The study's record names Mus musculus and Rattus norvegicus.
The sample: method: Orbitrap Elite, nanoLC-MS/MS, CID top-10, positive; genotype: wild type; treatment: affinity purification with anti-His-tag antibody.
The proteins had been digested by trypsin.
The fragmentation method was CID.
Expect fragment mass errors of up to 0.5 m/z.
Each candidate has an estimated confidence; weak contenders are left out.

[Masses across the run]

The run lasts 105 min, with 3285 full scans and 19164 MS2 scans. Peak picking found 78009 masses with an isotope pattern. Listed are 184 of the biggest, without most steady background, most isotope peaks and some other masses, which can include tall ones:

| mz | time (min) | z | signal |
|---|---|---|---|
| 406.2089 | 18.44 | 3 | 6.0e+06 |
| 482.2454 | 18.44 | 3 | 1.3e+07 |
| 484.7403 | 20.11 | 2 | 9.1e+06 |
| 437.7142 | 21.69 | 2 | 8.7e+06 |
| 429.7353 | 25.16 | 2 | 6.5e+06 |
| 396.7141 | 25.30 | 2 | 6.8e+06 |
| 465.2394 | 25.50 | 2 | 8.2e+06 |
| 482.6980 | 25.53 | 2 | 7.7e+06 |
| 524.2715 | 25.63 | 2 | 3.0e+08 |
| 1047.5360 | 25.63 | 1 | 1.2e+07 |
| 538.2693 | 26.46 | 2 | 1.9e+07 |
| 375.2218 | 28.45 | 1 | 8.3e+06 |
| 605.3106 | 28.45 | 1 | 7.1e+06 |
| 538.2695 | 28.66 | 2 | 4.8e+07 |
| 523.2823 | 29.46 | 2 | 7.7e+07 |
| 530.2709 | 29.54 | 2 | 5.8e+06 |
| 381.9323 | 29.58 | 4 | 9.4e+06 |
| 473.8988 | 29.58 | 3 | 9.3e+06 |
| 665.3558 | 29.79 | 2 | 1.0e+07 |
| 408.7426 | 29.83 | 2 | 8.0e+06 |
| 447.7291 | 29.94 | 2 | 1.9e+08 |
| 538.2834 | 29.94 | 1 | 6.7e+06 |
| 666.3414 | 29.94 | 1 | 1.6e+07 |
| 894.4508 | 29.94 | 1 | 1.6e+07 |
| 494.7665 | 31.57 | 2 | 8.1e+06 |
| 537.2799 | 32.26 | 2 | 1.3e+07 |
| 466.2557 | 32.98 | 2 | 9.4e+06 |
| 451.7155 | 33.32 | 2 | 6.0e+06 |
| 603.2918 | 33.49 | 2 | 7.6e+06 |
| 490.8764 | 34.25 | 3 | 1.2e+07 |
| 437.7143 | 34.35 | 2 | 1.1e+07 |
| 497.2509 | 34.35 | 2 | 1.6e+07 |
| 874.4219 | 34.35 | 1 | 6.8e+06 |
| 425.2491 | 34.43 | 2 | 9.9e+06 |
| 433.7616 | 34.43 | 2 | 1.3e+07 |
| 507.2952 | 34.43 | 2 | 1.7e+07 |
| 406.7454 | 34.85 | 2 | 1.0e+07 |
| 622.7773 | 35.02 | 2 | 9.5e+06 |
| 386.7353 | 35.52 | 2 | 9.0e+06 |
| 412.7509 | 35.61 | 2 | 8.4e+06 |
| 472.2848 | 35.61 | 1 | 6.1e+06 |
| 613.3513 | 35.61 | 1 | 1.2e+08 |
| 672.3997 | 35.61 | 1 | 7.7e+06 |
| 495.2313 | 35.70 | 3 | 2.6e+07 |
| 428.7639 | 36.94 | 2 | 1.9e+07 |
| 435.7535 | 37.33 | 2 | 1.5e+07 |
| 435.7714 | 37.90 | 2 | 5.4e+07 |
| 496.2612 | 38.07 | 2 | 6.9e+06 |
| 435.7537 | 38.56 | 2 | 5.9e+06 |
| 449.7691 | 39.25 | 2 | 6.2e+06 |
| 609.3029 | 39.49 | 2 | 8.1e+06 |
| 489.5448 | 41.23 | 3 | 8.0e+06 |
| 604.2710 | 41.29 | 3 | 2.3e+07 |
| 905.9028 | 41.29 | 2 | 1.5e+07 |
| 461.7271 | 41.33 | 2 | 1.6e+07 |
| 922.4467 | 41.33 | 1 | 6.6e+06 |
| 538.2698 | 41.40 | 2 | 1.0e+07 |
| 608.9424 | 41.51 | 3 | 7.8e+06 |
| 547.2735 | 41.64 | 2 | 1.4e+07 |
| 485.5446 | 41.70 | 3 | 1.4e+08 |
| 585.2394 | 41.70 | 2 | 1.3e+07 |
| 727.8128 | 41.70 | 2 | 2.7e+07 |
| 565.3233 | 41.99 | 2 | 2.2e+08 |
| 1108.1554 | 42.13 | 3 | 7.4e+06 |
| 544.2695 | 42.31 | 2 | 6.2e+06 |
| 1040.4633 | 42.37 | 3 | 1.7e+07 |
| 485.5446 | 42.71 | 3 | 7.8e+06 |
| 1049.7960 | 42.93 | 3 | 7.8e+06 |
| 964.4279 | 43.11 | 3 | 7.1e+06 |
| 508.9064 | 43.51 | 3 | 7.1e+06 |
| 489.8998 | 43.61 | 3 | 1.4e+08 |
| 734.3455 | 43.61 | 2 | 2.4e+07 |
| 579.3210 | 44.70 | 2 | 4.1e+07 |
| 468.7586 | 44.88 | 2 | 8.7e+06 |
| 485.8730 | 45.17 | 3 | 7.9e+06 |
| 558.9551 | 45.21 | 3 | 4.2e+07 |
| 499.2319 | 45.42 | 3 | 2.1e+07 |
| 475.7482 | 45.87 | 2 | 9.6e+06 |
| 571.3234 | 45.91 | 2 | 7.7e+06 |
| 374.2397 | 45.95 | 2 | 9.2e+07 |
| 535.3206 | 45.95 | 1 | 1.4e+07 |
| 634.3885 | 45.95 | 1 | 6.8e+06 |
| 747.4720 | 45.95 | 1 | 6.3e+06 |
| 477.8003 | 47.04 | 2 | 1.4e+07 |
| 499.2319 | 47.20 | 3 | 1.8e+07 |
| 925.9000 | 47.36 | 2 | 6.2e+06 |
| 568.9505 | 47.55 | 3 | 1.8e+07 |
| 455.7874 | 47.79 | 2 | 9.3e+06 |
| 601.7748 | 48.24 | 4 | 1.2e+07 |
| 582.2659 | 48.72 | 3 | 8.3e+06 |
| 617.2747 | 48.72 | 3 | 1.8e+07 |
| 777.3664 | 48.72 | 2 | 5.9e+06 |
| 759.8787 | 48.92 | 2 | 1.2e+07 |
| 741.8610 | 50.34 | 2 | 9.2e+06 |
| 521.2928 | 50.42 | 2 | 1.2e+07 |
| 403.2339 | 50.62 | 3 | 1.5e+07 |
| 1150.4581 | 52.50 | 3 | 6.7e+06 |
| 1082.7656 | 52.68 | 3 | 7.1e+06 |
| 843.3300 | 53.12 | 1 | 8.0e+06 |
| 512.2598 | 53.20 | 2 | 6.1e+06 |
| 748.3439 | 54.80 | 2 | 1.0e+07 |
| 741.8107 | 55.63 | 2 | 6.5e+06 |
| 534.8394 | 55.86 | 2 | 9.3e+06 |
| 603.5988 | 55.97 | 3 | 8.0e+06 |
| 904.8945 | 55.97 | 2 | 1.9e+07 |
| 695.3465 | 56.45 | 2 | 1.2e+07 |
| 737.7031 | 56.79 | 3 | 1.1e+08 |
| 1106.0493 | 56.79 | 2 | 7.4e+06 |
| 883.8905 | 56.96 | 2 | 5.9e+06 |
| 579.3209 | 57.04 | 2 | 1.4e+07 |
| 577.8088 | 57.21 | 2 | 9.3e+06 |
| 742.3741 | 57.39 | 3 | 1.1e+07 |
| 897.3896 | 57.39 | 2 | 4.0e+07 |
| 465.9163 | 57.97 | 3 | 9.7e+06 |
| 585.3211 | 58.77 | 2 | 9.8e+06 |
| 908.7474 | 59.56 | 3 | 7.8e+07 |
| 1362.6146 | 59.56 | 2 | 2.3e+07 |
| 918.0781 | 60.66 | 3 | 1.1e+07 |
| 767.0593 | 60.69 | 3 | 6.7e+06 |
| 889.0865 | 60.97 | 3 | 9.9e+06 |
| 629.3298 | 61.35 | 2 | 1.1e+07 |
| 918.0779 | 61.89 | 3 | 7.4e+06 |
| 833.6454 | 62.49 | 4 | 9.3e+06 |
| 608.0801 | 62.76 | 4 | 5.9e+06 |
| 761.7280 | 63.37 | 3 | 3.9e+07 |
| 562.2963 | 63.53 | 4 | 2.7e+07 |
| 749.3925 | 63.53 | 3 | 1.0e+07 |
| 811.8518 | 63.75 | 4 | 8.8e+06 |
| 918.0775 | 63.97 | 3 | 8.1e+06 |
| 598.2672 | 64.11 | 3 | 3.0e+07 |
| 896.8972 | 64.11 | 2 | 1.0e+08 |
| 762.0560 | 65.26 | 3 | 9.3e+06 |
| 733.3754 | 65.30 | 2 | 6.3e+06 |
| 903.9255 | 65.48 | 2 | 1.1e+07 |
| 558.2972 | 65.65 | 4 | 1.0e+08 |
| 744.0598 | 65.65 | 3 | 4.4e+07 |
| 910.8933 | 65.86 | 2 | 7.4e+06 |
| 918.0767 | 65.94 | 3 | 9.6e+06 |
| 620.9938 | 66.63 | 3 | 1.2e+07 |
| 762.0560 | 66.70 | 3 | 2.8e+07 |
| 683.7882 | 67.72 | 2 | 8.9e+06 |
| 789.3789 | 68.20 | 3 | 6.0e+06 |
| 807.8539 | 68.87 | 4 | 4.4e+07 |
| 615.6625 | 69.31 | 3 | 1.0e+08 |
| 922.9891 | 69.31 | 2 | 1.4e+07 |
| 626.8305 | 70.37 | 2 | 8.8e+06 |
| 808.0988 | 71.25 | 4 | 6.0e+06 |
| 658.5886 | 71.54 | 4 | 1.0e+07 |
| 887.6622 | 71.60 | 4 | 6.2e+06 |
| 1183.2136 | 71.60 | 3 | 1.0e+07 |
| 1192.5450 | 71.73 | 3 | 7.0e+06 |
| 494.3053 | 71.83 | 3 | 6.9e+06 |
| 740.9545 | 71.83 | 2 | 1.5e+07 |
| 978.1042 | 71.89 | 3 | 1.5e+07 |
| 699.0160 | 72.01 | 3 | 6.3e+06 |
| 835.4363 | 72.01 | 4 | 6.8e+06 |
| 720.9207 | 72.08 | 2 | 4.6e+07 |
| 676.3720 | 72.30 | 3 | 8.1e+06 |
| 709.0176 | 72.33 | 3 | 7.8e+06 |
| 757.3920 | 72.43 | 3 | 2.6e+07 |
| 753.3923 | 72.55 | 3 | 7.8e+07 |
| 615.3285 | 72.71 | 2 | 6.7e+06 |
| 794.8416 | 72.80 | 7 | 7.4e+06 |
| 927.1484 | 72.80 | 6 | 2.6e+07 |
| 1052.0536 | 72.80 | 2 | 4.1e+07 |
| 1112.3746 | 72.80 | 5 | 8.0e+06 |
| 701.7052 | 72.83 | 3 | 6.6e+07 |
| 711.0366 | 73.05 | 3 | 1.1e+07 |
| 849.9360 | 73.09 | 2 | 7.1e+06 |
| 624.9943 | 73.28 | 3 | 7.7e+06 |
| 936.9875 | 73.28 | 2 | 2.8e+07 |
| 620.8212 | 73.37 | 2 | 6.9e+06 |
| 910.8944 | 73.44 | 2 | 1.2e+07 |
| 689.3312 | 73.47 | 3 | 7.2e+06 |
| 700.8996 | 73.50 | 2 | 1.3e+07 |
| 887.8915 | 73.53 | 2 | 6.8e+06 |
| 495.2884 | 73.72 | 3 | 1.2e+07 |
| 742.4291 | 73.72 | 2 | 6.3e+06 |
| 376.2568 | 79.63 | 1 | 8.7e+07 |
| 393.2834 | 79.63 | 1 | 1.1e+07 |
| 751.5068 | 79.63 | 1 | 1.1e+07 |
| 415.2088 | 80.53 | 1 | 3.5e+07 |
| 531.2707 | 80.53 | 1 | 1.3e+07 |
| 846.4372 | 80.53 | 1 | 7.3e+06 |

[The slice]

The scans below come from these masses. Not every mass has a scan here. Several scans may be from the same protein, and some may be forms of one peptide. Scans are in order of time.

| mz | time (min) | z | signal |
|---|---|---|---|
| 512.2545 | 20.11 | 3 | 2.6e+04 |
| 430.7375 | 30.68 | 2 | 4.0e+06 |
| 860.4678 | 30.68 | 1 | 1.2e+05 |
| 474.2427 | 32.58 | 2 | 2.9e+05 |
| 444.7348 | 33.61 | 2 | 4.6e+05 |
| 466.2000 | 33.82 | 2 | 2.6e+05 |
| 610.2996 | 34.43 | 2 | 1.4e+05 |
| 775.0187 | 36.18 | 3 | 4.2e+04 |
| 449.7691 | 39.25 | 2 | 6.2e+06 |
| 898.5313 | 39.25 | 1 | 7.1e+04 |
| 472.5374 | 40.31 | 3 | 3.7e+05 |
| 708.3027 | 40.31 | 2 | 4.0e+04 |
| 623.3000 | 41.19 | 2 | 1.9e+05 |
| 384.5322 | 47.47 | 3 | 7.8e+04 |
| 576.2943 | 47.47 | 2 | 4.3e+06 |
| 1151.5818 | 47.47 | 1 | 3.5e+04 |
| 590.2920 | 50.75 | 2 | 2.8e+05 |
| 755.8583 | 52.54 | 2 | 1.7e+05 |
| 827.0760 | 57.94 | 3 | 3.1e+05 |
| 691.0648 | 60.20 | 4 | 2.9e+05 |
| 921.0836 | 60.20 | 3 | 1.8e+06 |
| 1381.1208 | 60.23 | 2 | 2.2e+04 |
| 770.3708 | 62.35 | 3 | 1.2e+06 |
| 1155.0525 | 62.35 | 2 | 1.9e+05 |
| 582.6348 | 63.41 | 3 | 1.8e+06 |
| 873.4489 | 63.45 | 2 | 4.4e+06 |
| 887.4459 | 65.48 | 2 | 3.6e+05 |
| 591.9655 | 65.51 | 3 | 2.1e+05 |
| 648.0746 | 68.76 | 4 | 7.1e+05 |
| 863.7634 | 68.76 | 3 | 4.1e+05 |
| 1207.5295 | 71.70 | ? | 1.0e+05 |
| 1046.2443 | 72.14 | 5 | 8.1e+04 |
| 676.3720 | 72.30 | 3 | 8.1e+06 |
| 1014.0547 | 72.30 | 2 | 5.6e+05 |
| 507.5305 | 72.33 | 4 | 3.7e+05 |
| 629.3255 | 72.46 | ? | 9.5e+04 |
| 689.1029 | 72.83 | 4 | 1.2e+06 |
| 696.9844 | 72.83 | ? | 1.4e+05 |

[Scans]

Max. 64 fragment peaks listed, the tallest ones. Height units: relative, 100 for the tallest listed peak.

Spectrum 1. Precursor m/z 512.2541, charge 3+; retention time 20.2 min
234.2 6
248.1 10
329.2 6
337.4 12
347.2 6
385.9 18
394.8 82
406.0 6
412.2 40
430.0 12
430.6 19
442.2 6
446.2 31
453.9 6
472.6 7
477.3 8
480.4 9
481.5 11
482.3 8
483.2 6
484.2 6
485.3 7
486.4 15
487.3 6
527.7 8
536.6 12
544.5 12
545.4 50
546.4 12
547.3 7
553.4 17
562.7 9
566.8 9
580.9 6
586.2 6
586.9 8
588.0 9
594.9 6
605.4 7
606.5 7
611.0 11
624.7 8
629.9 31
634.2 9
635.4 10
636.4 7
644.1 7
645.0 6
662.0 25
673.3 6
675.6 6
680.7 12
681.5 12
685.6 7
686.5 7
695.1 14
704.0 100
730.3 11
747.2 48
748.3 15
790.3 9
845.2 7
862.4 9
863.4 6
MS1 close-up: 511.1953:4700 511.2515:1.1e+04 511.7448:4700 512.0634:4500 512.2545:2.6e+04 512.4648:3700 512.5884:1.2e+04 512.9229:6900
Annotated peaks: {"y2": 248.1, "y3-H2O": 329.2, "y6^2": 337.4, "y3": 347.2, "y7-H2O^2": 385.9, "y7^2": 394.8, "b4-H2O": 412.2, "y4": 446.2, "y5": 545.4, "y5+i": 546.4, "y10^2": 553.4, "b11^2": 594.9, "y11^2": 611.0, "b12-H2O^2": 635.4, "b13^2 or y13-H2O^2": 695.1, "y13^2": 704.0, "b7": 747.2, "b7+i": 748.3, "b8-NH3": 845.2, "b8": 862.4, "b8+i": 863.4}
Best match: KGEDS(+27.99)SDDKVVVTK
Conf.: about even
Not ruled out: KGEDSS(+27.99)DDKVVVTK [about even]
Source protein: Neurofilament medium polypeptide (Nefm, P08553)

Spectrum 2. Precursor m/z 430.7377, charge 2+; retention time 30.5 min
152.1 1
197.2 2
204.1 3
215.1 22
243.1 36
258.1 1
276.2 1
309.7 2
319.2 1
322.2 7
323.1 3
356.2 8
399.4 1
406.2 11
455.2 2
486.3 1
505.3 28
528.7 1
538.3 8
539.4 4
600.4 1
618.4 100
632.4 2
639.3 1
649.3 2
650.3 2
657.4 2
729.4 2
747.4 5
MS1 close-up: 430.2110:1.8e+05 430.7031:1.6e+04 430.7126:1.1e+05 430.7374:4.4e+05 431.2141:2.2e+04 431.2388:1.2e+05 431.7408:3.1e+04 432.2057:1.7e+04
Annotated peaks: {"y2": 204.1, "a2": 215.1, "b2": 243.1, "y6^2": 309.7, "b3": 356.2, "y4": 406.2, "b4": 455.2, "y5": 505.3, "y6": 618.4, "b6": 657.4, "y7-H2O": 729.4, "y7": 747.4}
Best match: LEIVSDGK
Conf.: almost certain
Source protein: Glutamate receptor 1 (Gria1, P23818)

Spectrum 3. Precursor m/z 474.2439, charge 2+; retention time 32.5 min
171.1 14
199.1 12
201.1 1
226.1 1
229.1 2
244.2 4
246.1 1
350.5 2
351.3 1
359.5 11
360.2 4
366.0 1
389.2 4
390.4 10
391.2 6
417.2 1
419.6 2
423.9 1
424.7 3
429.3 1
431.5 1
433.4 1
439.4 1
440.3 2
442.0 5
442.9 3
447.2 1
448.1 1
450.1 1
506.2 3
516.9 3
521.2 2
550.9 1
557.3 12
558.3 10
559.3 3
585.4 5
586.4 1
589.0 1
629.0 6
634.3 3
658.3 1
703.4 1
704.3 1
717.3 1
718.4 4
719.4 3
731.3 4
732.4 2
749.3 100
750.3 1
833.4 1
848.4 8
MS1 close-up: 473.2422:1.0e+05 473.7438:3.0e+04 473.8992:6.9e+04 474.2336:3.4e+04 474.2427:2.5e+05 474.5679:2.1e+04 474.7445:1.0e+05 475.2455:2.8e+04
Annotated peaks: {"a2": 171.1, "b2": 199.1, "y2": 244.2, "y3": 391.2, "y7^2": 424.7, "y4": 506.2, "b5": 557.3, "y5": 634.3, "y6-H2O": 731.3, "y6": 749.3, "y6+i": 750.3, "y7": 848.4}
Best match: VVS(+27.99)QDFPK
Conf.: highly likely
Source protein: Glutamate receptor 1 (Gria1, P23818)

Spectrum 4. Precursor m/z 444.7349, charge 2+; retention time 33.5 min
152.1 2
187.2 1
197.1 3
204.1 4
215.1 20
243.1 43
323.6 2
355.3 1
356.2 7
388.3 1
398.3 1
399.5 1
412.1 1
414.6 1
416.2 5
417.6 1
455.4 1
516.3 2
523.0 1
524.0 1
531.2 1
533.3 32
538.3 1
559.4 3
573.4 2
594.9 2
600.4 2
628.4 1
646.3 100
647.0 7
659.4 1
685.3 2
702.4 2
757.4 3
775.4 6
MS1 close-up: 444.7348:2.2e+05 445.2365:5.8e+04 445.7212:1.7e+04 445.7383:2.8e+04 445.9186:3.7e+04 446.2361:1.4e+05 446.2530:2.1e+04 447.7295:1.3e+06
Compared with scan 2, the neutral mass is about 27.99 Da heavier. Shared peaks include that scan's b2, b3 and y2. Moved by the same mass: scan 2's y5 to 533.3, y6 to 646.3, y7 to 775.4.
Annotated peaks: {"y2": 204.1, "a2": 215.1, "b2": 243.1, "b3": 356.2, "y4-H2O": 416.2, "y5-NH3": 516.3, "y5": 533.3, "y6": 646.3, "y7-H2O": 757.4, "y7": 775.4}
Best match: LEIVS(+27.99)DGK
Conf.: highly likely
Source protein: Glutamate receptor 1 (Gria1, P23818)

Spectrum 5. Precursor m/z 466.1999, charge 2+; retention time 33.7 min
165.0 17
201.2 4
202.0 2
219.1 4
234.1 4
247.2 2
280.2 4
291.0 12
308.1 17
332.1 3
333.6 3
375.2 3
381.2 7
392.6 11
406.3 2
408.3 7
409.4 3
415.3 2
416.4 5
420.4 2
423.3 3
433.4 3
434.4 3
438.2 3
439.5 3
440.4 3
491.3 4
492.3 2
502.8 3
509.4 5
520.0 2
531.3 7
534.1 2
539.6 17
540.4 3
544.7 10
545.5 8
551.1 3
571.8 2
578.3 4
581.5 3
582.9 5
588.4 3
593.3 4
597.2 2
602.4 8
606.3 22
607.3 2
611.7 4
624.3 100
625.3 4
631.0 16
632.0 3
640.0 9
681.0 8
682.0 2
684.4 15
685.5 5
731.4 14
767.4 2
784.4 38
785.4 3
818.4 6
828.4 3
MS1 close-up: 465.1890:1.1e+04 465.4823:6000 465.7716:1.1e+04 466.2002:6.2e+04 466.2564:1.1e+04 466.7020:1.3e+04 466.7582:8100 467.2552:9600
Annotated peaks: {"y2": 234.1, "a2": 280.2, "b2": 308.1, "y3": 381.2, "y6^2": 392.6, "b3": 423.3, "y4-H2O": 491.3, "y4": 509.4, "b4": 551.1, "y5-H2O": 606.3, "y5": 624.3, "y5+i": 625.3, "y6": 784.4}
Best match: FC(+57.02)S(+27.99)QFSK
Conf.: highly likely
Source protein: Glutamate receptor 1 (Gria1, P23818)

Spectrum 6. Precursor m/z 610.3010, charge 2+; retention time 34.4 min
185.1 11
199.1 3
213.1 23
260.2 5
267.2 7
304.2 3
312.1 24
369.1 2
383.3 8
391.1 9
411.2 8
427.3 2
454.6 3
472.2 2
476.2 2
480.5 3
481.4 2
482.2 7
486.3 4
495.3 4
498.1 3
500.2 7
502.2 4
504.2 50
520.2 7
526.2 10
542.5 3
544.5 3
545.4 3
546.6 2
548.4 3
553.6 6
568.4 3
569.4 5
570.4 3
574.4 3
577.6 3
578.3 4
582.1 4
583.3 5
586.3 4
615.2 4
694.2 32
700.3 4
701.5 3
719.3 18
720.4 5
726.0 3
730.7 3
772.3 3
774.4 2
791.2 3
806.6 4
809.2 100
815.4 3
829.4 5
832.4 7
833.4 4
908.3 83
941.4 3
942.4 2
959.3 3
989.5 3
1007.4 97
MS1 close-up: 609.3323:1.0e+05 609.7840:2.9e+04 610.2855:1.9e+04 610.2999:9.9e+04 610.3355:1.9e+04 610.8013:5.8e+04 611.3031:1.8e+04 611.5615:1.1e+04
Annotated peaks: {"a2": 185.1, "b2": 213.1, "y2": 304.2, "b3": 312.1, "a4": 383.3, "y3": 391.1, "b4": 411.2, "y4-H2O": 502.2, "y8^2": 504.2, "y4": 520.2, "b5": 526.2, "y5": 694.2, "b6": 700.3, "y6-H2O": 791.2, "y6": 809.2, "b7": 829.4, "y7": 908.3, "y8-H2O": 989.5, "y8": 1007.4}
Best match: LVVVDC(+71.04)ESER
Conf.: highly likely
Source protein: Glutamate receptor 1 (Gria1, P23818)

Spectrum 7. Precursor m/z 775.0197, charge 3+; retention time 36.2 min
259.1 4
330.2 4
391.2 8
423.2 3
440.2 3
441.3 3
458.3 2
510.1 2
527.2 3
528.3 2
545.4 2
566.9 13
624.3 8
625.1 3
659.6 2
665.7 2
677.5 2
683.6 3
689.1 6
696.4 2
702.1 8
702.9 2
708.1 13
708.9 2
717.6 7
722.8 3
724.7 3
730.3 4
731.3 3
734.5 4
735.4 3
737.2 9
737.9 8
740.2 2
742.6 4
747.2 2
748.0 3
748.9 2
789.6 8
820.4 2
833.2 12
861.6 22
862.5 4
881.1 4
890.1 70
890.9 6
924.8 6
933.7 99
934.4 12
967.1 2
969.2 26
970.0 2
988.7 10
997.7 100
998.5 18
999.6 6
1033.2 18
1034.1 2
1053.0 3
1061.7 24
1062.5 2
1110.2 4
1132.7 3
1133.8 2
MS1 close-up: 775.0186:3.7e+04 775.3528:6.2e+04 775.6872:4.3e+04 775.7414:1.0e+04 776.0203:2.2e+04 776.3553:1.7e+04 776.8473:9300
Annotated peaks: {"b3": 259.1, "b4": 330.2, "y3": 391.2, "b6-H2O": 440.2, "b6": 458.3, "b7-H2O": 527.2, "b7": 545.4, "y10^2": 566.9, "y23^3": 708.1, "y24^3": 737.2, "y15^2": 789.6, "y7": 820.4, "y16^2": 833.2, "y17^2": 861.6, "y18^2": 890.1, "y19^2": 933.7, "y20^2": 969.2, "y21-H2O^2": 988.7, "y21^2": 997.7, "y22^2": 1033.2, "y23^2": 1061.7, "y10": 1132.7, "y10+i": 1133.8}
Best match: NSGAGASGGSGSGEN(+0.98)GRVVSQDFPK
Conf.: highly likely
Source protein: Glutamate receptor 1 (Gria1, P23818)

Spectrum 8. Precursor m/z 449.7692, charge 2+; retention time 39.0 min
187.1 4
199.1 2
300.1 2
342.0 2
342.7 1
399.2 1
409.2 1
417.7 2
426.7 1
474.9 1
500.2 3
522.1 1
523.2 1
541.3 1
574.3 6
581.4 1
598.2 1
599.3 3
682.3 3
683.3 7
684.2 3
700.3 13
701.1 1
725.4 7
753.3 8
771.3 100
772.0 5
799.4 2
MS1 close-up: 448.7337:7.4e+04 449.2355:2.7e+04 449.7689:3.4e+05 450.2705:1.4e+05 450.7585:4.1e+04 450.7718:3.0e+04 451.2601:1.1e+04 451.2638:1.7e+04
Annotated peaks: {"b4": 399.2, "y4": 500.2}
Best match: VLSVDIPR
Conf.: highly likely
Source protein: S1 RNA-binding domain-containing protein 1 (Srbd1, D4A9B0, Rattus norvegicus)

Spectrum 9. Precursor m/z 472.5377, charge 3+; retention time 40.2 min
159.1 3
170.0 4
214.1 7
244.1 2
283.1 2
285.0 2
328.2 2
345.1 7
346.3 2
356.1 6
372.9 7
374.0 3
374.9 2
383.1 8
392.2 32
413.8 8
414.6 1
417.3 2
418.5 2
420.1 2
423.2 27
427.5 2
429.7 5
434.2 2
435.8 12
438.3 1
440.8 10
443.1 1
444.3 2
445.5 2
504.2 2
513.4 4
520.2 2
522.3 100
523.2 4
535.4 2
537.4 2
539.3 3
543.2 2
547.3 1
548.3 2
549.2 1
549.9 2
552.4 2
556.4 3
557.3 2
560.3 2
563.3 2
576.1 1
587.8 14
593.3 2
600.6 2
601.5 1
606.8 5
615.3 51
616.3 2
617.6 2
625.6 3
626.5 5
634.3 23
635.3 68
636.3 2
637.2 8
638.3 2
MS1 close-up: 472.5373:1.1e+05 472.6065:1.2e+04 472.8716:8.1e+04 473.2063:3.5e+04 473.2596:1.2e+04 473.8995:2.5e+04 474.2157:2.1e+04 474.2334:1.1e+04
Annotated peaks: {"a2": 345.1, "y7^2": 383.1, "y8^2": 440.8, "y9^2": 522.3, "y10^2": 615.3, "b10^2": 635.3, "y6": 637.2, "y6+i": 638.3}
Best match: WWYDKGEC(+57.02)GSK
Conf.: almost certain
Source protein: Glutamate receptor 1 (Gria1, P23818)

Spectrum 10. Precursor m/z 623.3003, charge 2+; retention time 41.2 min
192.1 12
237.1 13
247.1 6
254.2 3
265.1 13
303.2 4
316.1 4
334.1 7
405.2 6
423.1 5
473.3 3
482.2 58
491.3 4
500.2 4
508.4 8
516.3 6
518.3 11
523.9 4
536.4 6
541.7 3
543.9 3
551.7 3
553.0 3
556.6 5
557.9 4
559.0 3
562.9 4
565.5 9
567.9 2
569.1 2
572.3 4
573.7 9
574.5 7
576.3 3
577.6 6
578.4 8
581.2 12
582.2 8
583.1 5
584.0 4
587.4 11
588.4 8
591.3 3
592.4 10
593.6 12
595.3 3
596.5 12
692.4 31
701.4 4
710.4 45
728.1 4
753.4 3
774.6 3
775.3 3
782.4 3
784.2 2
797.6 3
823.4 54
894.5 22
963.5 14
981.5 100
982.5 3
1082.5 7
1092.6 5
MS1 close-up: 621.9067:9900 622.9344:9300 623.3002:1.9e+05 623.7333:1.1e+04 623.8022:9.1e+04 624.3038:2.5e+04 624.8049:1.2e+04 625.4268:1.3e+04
Annotated peaks: {"a2": 237.1, "b2-H2O": 247.1, "b2": 265.1, "y3": 303.2, "b3-H2O": 334.1, "b4-H2O": 405.2, "y9-H2O^2": 482.2, "y9^2": 491.3, "b5-H2O": 518.3, "b5": 536.4, "y10^2": 541.7, "y5": 581.2, "y6-H2O": 692.4, "y6": 710.4, "y7": 823.4, "y8": 894.5, "y9-H2O": 963.5, "y9": 981.5, "y10": 1082.5}
Best match: YTSALT(+27.99)YDGVK
Conf.: highly likely
Source protein: Glutamate receptor 1 (Gria1, P23818)

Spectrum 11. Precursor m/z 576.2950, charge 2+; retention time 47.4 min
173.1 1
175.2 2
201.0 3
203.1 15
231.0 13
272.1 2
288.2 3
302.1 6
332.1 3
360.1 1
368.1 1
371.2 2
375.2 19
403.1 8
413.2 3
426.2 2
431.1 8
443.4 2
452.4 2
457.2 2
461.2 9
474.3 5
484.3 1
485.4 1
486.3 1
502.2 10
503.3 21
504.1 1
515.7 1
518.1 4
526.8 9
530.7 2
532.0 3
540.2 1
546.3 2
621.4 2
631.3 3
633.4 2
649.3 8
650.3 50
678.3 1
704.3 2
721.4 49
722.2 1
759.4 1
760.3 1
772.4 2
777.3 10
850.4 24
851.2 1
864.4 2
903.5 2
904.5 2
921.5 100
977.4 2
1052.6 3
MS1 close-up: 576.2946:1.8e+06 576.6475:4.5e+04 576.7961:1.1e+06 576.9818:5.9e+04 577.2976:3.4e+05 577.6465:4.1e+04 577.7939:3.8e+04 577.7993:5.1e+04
Annotated peaks: {"a2": 203.1, "b2": 231.0, "y2": 288.2, "b3": 302.1, "y3": 375.2, "a4": 403.1, "b4-H2O": 413.2, "b4": 431.1, "y8^2": 461.2, "a5": 474.3, "b5": 502.2, "y4": 503.3, "y4+i": 504.1, "y9^2": 526.8, "a6": 621.4, "b6-H2O": 631.3, "y5-NH3": 633.4, "b6": 649.3, "y5": 650.3, "y6": 721.4, "b7": 777.3, "y7": 850.4, "y7+i": 851.2, "b8": 864.4, "y8-H2O": 903.5, "y8": 921.5, "b9": 977.4, "y9": 1052.6}
Best match: VMAEAFQSLR
Conf.: almost certain
Source protein: Glutamate receptor 1 (Gria1, P23818)

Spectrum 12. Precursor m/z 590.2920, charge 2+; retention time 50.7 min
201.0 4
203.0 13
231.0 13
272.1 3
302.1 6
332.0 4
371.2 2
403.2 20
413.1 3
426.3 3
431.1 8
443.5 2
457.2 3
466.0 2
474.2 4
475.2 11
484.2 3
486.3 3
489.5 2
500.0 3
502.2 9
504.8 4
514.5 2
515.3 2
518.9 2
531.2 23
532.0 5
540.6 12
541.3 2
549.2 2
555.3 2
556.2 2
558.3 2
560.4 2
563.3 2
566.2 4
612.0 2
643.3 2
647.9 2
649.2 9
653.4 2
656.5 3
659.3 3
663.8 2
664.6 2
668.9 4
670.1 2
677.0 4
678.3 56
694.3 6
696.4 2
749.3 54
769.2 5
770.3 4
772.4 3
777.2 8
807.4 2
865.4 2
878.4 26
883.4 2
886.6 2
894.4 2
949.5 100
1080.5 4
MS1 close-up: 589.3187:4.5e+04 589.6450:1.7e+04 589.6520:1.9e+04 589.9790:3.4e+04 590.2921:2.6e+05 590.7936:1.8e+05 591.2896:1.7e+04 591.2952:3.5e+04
Compared with scan 11, this peptide measures about 27.99 Da heavier. Recurring here: that scan's b2, b3, b4, b5, b6 and b7. Moved by the same mass: scan 11's y3 to 403.2, y4 to 531.2, y5 to 678.3, y6 to 749.3, y7 to 878.4.
Annotated peaks: {"a2": 203.0, "b2": 231.0, "b3": 302.1, "y3": 403.2, "b4-H2O": 413.1, "b4": 431.1, "y8^2": 475.2, "b5-H2O": 484.2, "b5": 502.2, "y4": 531.2, "y4+i": 532.0, "y9^2": 540.6, "b6": 649.2, "y5": 678.3, "y6": 749.3, "b7": 777.2, "y7": 878.4, "y8": 949.5, "y9": 1080.5}
Best match: VMAEAFQS(+27.99)LR
Conf.: more likely than not
Source protein: Glutamate receptor 1 (Gria1, P23818), if the peptide is right

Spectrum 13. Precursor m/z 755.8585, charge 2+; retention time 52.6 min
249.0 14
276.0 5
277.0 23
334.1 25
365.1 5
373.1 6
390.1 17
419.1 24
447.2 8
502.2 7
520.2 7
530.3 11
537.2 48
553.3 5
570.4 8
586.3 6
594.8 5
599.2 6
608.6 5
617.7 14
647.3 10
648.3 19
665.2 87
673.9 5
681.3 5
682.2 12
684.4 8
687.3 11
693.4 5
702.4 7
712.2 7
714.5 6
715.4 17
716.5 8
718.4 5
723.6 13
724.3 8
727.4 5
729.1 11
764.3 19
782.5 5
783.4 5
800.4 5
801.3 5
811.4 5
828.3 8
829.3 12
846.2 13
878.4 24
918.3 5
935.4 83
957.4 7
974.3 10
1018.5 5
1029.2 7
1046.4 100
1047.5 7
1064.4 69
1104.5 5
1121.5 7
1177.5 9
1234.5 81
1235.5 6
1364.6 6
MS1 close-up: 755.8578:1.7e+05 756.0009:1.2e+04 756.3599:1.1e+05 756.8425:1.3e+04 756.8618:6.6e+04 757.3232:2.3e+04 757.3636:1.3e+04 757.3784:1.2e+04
Annotated peaks: {"a2": 249.0, "y2": 276.0, "b2": 277.0, "b3": 334.1, "y3-NH3": 373.1, "y3": 390.1, "a4": 419.1, "b4": 447.2, "y4-NH3": 520.2, "y4": 537.2, "y11^2": 617.7, "y5-H2O": 647.3, "y5-NH3": 648.3, "y5": 665.2, "y12^2": 682.2, "y6": 764.3, "b8-H2O": 828.3, "b8-NH3": 829.3, "b8": 846.2, "y7": 878.4, "y8-NH3": 918.3, "y8": 935.4, "b9-NH3": 957.4, "b9": 974.3, "y9-H2O": 1046.4, "y9": 1064.4, "b10-NH3": 1104.5, "b10": 1121.5, "y10": 1177.5, "y11": 1234.5, "b11": 1235.5, "b12": 1364.6}
Best match: FEGLT(+27.99)GNVQFNEK
Conf.: highly likely
Source protein: Glutamate receptor 1 (Gria1, P23818)

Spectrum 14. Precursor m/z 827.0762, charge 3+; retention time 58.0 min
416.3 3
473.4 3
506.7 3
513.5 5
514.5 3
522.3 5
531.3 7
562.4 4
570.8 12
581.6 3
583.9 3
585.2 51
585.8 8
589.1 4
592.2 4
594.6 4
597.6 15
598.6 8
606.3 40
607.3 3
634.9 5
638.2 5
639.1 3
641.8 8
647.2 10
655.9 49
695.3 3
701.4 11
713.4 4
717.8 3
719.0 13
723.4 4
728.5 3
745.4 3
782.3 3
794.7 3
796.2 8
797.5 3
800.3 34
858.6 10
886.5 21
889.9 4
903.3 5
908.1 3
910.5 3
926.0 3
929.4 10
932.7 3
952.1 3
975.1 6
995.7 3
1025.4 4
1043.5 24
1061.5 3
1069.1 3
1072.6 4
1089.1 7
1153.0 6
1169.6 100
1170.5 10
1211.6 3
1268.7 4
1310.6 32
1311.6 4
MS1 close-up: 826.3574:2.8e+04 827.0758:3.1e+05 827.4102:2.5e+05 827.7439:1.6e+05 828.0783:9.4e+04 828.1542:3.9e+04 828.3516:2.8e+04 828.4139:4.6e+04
Annotated peaks: {"y3": 416.3, "y4": 531.3, "b11^2": 570.8, "y10^2": 585.2, "b12-H2O^2 or b12-NH3^2": 597.6, "b12^2": 606.3, "y11^2": 634.9, "b13-H2O^2 or b13-NH3^2": 647.2, "b13^2": 655.9, "y6": 701.4, "y13^2": 719.0, "b7": 745.4, "b15^2": 797.5, "y8": 886.5, "b17^2": 889.9, "b9": 929.4, "b19^2": 975.1, "b10-H2O": 1025.4, "b10": 1043.5, "y9": 1072.6, "b21^2": 1089.1, "y10": 1169.6, "y10+i": 1170.5, "b12": 1211.6, "y11": 1268.7, "b13": 1310.6, "b13+i": 1311.6}
Best match: RGNAGDC(+71.04)LANPAVPWGQGIDIQR
Conf.: about even
Source protein: Glutamate receptor 1 (Gria1, P23818), if the peptide is right

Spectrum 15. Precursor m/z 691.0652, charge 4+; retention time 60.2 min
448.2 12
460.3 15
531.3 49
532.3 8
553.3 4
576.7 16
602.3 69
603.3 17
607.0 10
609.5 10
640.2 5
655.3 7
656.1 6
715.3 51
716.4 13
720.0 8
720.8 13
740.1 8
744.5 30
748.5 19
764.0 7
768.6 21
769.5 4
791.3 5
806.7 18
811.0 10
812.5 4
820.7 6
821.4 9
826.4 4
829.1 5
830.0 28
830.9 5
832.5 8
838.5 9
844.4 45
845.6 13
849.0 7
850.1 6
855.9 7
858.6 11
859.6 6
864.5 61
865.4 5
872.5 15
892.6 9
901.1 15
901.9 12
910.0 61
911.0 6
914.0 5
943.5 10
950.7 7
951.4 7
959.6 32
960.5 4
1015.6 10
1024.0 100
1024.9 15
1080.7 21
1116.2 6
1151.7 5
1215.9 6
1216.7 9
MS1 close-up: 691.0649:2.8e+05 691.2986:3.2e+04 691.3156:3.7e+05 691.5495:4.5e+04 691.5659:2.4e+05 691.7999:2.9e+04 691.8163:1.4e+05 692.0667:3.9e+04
Annotated peaks: {"y4": 460.3, "y5": 531.3, "y5+i": 532.3, "y6": 602.3, "y6+i": 603.3, "b11^2": 655.3, "y7": 715.3, "y7+i": 716.4, "b13^2": 748.5, "y8-H2O": 826.4, "b14^2": 830.0, "y8": 844.4, "y8+i": 845.6, "b15^2": 910.0, "y9": 943.5, "b16^2": 959.6, "b17^2": 1024.0, "b18^2": 1080.7, "b19^2": 1116.2, "b21^2": 1215.9}
Best match: NANQFEGNDRYEGYC(+57.02)VELAAEIAK
Conf.: almost certain
Source protein: Glutamate receptor 1 (Gria1, P23818)

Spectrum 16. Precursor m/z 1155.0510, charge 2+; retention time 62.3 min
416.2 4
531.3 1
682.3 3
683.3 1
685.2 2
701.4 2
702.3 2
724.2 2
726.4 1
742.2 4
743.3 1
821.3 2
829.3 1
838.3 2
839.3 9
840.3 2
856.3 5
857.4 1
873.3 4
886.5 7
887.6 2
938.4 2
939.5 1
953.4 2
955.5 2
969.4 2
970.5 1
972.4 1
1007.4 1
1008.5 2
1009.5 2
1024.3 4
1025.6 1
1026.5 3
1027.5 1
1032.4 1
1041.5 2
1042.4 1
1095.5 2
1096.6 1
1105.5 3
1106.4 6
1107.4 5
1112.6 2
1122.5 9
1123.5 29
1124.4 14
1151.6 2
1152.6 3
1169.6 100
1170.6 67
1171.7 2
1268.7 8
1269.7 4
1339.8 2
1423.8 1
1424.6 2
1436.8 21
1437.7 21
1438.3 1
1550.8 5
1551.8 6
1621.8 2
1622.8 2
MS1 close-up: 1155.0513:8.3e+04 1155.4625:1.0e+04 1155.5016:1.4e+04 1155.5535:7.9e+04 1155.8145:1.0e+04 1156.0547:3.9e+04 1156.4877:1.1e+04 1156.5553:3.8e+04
Annotated peaks: {"y3": 416.2, "y4": 531.3, "y6": 701.4, "b8-NH3": 742.2, "b8-NH3+i": 743.3, "b9-NH3": 856.3, "b9-NH3+i": 857.4, "b9": 873.3, "y8": 886.5, "y8+i": 887.6, "b11-NH3": 1024.3, "b11": 1041.5, "b11+i": 1042.4, "b12-H2O": 1122.5, "b12-NH3": 1123.5, "b12-NH3+i": 1124.4, "y10-NH3": 1152.6, "y10": 1169.6, "y10+i": 1170.6, "y11": 1268.7, "y11+i": 1269.7, "y13": 1436.8, "y13+i": 1437.7, "y14": 1550.8, "y15": 1621.8, "y15+i": 1622.8}
Best match: GNAGDC(+57.02)LANPAVPWGQGIDIQR
Conf.: almost certain
Source protein: Glutamate receptor 1 (Gria1, P23818)

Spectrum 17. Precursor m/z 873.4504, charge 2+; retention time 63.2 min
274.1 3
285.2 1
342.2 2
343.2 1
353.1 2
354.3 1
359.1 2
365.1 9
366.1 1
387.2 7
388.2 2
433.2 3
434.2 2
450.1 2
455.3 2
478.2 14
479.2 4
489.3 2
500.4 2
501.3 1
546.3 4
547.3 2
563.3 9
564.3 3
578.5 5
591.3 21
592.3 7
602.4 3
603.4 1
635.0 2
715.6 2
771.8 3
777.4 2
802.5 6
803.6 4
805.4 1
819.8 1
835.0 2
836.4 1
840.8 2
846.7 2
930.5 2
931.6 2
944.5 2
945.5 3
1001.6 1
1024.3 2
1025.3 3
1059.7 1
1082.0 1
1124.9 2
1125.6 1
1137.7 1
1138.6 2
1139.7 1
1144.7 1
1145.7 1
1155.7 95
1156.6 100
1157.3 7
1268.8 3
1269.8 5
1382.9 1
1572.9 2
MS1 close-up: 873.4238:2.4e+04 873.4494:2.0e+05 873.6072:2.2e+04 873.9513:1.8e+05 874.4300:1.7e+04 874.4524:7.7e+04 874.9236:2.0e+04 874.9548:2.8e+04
Annotated peaks: {"y3": 359.1, "b3": 365.1, "b3+i": 366.1, "a4": 450.1, "b4": 478.2, "b4+i": 479.2, "a5": 563.3, "y10^2": 578.5, "b5": 591.3, "b5+i": 592.3, "y5": 602.4, "y5+i": 603.4, "y7": 802.5, "y7+i": 803.6, "y8": 930.5, "y8+i": 931.6, "b8": 944.5, "y10": 1155.7, "y11": 1268.8}
Best match: GFC(+57.02)LIPQQSINEAIR
Conf.: almost certain
Source protein: Glutamate receptor 1 (Gria1, P23818)

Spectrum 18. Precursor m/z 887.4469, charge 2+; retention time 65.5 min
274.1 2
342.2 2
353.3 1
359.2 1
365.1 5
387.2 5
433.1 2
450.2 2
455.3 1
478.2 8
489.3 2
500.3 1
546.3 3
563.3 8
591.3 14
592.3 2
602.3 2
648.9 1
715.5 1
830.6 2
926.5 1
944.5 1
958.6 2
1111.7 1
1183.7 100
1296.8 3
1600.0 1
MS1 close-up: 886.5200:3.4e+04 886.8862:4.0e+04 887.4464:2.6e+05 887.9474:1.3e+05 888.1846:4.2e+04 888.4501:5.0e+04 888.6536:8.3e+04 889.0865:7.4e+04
Compared with scan 17, the neutral mass is about 27.99 Da heavier. The peaks in common include that scan's b3, b4, b5, b8, y3 and y5. Moved by the same mass: scan 17's y7 to 830.6, y10 to 1183.7, y11 to 1296.8.
Annotated peaks: {"y3": 359.2, "b3": 365.1, "b4": 478.2, "a5": 563.3, "b5": 591.3, "y5": 602.3, "y6": 715.5, "y7": 830.6, "b8-H2O": 926.5, "b8": 944.5, "y10": 1183.7, "y11": 1296.8}
Best match: GFC(+57.02)LIPQQS(+27.99)INEAIR
Conf.: highly likely
Source protein: Glutamate receptor 1 (Gria1, P23818)

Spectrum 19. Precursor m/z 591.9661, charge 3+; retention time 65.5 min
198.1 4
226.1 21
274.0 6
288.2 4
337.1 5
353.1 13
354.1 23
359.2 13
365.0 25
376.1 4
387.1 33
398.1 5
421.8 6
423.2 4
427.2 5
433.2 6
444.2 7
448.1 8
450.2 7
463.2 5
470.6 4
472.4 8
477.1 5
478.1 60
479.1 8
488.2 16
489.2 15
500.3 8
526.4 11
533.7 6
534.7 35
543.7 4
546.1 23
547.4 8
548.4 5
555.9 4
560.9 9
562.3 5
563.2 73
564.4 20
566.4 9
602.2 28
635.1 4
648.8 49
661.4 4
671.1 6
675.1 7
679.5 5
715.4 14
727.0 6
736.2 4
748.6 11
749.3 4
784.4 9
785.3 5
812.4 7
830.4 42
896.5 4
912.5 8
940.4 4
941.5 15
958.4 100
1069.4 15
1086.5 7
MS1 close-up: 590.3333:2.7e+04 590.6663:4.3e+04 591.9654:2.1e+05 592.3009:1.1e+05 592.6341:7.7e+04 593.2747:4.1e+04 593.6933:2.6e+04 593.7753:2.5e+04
The same neutral mass as scan 18, at another charge and at about the same time. The peaks in common include that scan's b3, b4, y3, y5, y6 and y7.
Annotated peaks: {"y2": 288.2, "a3": 337.1, "y3": 359.2, "b3": 365.0, "b4": 478.1, "b4+i": 479.1, "y4": 488.2, "y9-H2O^2": 534.7, "y9^2": 543.7, "a5": 563.2, "y5": 602.2, "y11^2": 648.8, "y6": 715.4, "y7": 830.4, "y8-H2O": 940.4, "y8": 958.4, "y9-NH3": 1069.4, "y9": 1086.5}
Best match: GFC(+57.02)LIPQQS(+27.99)INEAIR
Conf.: highly likely
Source protein: Glutamate receptor 1 (Gria1, P23818)

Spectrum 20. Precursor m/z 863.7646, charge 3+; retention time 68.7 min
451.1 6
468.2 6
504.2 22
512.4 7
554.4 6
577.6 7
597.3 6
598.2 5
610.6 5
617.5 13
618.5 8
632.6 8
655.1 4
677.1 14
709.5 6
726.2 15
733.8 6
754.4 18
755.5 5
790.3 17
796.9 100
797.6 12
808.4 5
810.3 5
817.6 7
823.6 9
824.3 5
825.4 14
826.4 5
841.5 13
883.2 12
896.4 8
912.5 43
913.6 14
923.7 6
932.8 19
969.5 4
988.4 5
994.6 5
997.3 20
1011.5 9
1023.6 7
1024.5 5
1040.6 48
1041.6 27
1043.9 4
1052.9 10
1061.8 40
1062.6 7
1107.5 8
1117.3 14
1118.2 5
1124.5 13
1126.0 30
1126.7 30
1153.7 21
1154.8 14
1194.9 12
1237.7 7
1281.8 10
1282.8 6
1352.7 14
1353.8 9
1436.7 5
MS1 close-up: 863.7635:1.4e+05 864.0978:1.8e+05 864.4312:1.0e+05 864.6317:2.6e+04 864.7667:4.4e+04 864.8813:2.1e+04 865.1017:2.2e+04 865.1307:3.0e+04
Annotated peaks: {"b4-NH3": 451.1, "b4": 468.2, "y4": 504.2, "b5": 597.3, "y5": 617.5, "b12^2": 655.1, "y12^2": 677.1, "b6": 726.2, "y6": 754.4, "y6+i": 755.5, "y14^2": 790.3, "y21^3": 796.9, "b7-NH3": 808.4, "b7": 825.4, "b7+i": 826.4, "y7": 841.5, "y16^2": 883.2, "b8": 896.4, "y8": 912.5, "y8+i": 913.6, "y17-H2O^2": 923.7, "y17^2": 932.8, "y18^2": 997.3, "b9": 1011.5, "y9-NH3": 1023.6, "y9-NH3+i": 1024.5, "y9": 1040.6, "y9+i": 1041.6, "y19^2": 1061.8, "b10-NH3": 1107.5, "y20-H2O^2": 1117.3, "b10": 1124.5, "y20^2": 1126.0, "y10": 1153.7, "y10+i": 1154.8, "y21^2": 1194.9, "b11": 1237.7, "y11": 1281.8, "y11+i": 1282.8, "y12": 1352.7, "y12+i": 1353.8, "b13": 1436.7}
Best match: SNHEEEVADLLAQIQASHITVER
Conf.: almost certain
Source protein: Neurofilament medium polypeptide (Nefm, P08553)

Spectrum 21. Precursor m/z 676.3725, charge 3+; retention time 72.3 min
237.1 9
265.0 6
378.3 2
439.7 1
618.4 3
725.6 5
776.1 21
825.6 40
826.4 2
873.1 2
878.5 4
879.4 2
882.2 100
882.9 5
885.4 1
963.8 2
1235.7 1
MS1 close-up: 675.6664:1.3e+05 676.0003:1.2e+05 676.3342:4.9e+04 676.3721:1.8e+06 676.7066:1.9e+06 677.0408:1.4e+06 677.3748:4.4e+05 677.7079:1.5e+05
Annotated peaks: {"a2": 237.1, "b2": 265.0, "b3": 378.3, "y12^2": 725.6, "y13^2": 776.1, "y14^2": 825.6, "y7": 878.5, "y7+i": 879.4, "y15^2": 882.2, "y10": 1235.7}
Best match: TYIVTTILEDPYVMLKK
Conf.: almost certain
Source protein: Glutamate receptor 1 (Gria1, P23818)

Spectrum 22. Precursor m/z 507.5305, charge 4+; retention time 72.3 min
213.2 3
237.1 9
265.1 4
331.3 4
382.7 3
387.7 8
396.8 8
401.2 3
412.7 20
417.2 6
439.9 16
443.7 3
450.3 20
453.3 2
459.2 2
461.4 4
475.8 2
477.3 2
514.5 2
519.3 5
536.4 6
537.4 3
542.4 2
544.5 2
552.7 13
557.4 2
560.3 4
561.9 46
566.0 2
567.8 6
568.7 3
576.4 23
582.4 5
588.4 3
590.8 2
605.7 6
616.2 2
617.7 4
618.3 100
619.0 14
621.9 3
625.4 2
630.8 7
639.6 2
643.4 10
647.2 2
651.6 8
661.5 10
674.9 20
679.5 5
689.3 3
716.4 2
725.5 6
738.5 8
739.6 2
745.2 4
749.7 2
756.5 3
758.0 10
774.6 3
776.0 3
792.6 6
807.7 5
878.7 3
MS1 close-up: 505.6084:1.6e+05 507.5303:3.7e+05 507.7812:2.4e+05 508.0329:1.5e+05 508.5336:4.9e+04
Same neutral mass as scan 21, at another charge and at about the same time. Shared peaks include that scan's b2, y7 and y12^2.
Annotated peaks: {"a2": 237.1, "b2": 265.1, "b7^2": 396.8, "y10^3": 412.7, "y7^2": 439.9, "b4": 477.3, "y4": 519.3, "y9^2": 561.9, "y5 or y10^2": 618.3, "b6-H2O": 661.5, "y11^2": 674.9, "b6": 679.5, "y12^2": 725.5, "b7-H2O": 774.6, "b7": 792.6, "y7": 878.7}
Best match: TYIVTTILEDPYVMLKK
Conf.: almost certain
Source protein: Glutamate receptor 1 (Gria1, P23818)

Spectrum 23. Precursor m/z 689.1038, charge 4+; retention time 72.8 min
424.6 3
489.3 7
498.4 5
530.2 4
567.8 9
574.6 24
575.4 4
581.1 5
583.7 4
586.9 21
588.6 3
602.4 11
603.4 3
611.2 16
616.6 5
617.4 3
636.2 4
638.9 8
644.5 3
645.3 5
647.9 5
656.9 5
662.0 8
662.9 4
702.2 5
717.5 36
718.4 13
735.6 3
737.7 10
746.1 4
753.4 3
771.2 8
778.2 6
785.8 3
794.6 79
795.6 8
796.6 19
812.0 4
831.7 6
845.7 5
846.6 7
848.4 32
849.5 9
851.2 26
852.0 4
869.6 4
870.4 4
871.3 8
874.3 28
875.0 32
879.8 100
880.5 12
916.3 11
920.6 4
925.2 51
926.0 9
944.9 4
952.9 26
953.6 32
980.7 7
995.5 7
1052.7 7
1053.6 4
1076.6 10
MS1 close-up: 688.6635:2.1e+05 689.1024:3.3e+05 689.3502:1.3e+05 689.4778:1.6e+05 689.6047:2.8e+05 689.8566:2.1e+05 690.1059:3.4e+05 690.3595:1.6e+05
Annotated peaks: {"y4": 489.3, "b15^3": 567.8, "b16^3": 586.9, "y5": 602.4, "y5+i": 603.4, "y6": 717.5, "y6+i": 718.4, "b13^2 or y19^3": 737.7, "b14^2": 794.6, "y7": 848.4, "y7+i": 849.5, "b15^2": 851.2, "b16^2": 879.8, "y23^3": 880.5, "b17^2": 952.9, "y9": 1052.7, "y9+i": 1053.6}
Best match: LEKN(+0.98)GIGYHYILANLGFMDIDLNK picked at isotope +1
Conf.: highly likely
Source protein: Glutamate receptor 1 (Gria1, P23818)

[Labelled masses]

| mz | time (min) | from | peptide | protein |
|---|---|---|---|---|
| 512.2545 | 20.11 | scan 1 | KGEDS(+27.99)SDDKVVVTK (site uncertain) | Nefm |
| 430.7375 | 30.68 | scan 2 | LEIVSDGK | Gria1 |
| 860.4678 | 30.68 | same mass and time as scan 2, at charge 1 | LEIVSDGK | Gria1 |
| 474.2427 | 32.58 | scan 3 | VVS(+27.99)QDFPK | Gria1 |
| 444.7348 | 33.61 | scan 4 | LEIVS(+27.99)DGK | Gria1 |
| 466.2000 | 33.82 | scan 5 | FC(+57.02)S(+27.99)QFSK | Gria1 |
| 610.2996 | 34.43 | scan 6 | LVVVDC(+71.04)ESER | Gria1 |
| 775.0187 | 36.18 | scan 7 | NSGAGASGGSGSGEN(+0.98)GRVVSQDFPK | Gria1 |
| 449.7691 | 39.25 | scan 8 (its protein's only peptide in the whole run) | VLSVDIPR | Srbd1 (rests on one peptide) |
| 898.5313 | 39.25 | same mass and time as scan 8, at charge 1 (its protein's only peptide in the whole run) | VLSVDIPR | Srbd1 (rests on one peptide) |
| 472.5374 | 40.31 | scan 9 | WWYDKGEC(+57.02)GSK | Gria1 |
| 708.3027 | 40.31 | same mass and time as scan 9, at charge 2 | WWYDKGEC(+57.02)GSK | Gria1 |
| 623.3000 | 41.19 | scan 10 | YTSALT(+27.99)YDGVK | Gria1 |
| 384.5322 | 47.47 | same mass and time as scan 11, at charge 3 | VMAEAFQSLR | Gria1 |
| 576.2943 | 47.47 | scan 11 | VMAEAFQSLR | Gria1 |
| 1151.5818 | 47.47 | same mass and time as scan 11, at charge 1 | VMAEAFQSLR | Gria1 |
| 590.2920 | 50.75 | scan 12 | VMAEAFQS(+27.99)LR (uncertain) | Gria1, if the peptide is right |
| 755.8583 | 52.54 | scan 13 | FEGLT(+27.99)GNVQFNEK | Gria1 |
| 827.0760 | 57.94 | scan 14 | RGNAGDC(+71.04)LANPAVPWGQGIDIQR (uncertain) | Gria1, if the peptide is right |
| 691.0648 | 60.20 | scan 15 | NANQFEGNDRYEGYC(+57.02)VELAAEIAK | Gria1 |
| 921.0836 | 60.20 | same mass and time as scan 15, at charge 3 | NANQFEGNDRYEGYC(+57.02)VELAAEIAK | Gria1 |
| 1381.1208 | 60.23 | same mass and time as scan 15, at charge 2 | NANQFEGNDRYEGYC(+57.02)VELAAEIAK | Gria1 |
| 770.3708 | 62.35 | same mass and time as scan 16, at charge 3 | GNAGDC(+57.02)LANPAVPWGQGIDIQR | Gria1 |
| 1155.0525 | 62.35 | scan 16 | GNAGDC(+57.02)LANPAVPWGQGIDIQR | Gria1 |
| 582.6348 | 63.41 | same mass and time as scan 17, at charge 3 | GFC(+57.02)LIPQQSINEAIR | Gria1 |
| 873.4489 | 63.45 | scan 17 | GFC(+57.02)LIPQQSINEAIR | Gria1 |
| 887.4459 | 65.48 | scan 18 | GFC(+57.02)LIPQQS(+27.99)INEAIR | Gria1 |
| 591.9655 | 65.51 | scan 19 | GFC(+57.02)LIPQQS(+27.99)INEAIR | Gria1 |
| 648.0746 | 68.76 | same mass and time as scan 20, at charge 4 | SNHEEEVADLLAQIQASHITVER | Nefm |
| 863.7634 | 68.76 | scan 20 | SNHEEEVADLLAQIQASHITVER | Nefm |
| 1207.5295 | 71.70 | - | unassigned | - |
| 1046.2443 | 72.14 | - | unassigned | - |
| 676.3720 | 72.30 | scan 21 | TYIVTTILEDPYVMLKK | Gria1 |
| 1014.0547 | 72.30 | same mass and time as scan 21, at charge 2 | TYIVTTILEDPYVMLKK | Gria1 |
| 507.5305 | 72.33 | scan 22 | TYIVTTILEDPYVMLKK | Gria1 |
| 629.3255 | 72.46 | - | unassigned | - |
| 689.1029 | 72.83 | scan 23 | LEKN(+0.98)GIGYHYILANLGFMDIDLNK picked at isotope +1 | Gria1 |
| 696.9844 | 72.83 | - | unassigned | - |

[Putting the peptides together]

- Scans 1 and 20: 2 peptides of Neurofilament medium polypeptide (Nefm, P08553). These scans cover residues 234-256 and 775-788 of its 848 residues.
- Scans 2, 3, 4, 5, 6, 7, 9, 10, 11, 13, 15, 16, 17, 18, 19, 21, 22 and 23: 14 peptides of Glutamate receptor 1 (Gria1, P23818). These scans cover residues 74-80, 199-208, 219-242, 288-308, 318-339, 346-358, 408-448, 456-463, 780-790, 841-855 and 862-886 of its 907 residues. Scans 12 and 14 may belong here too.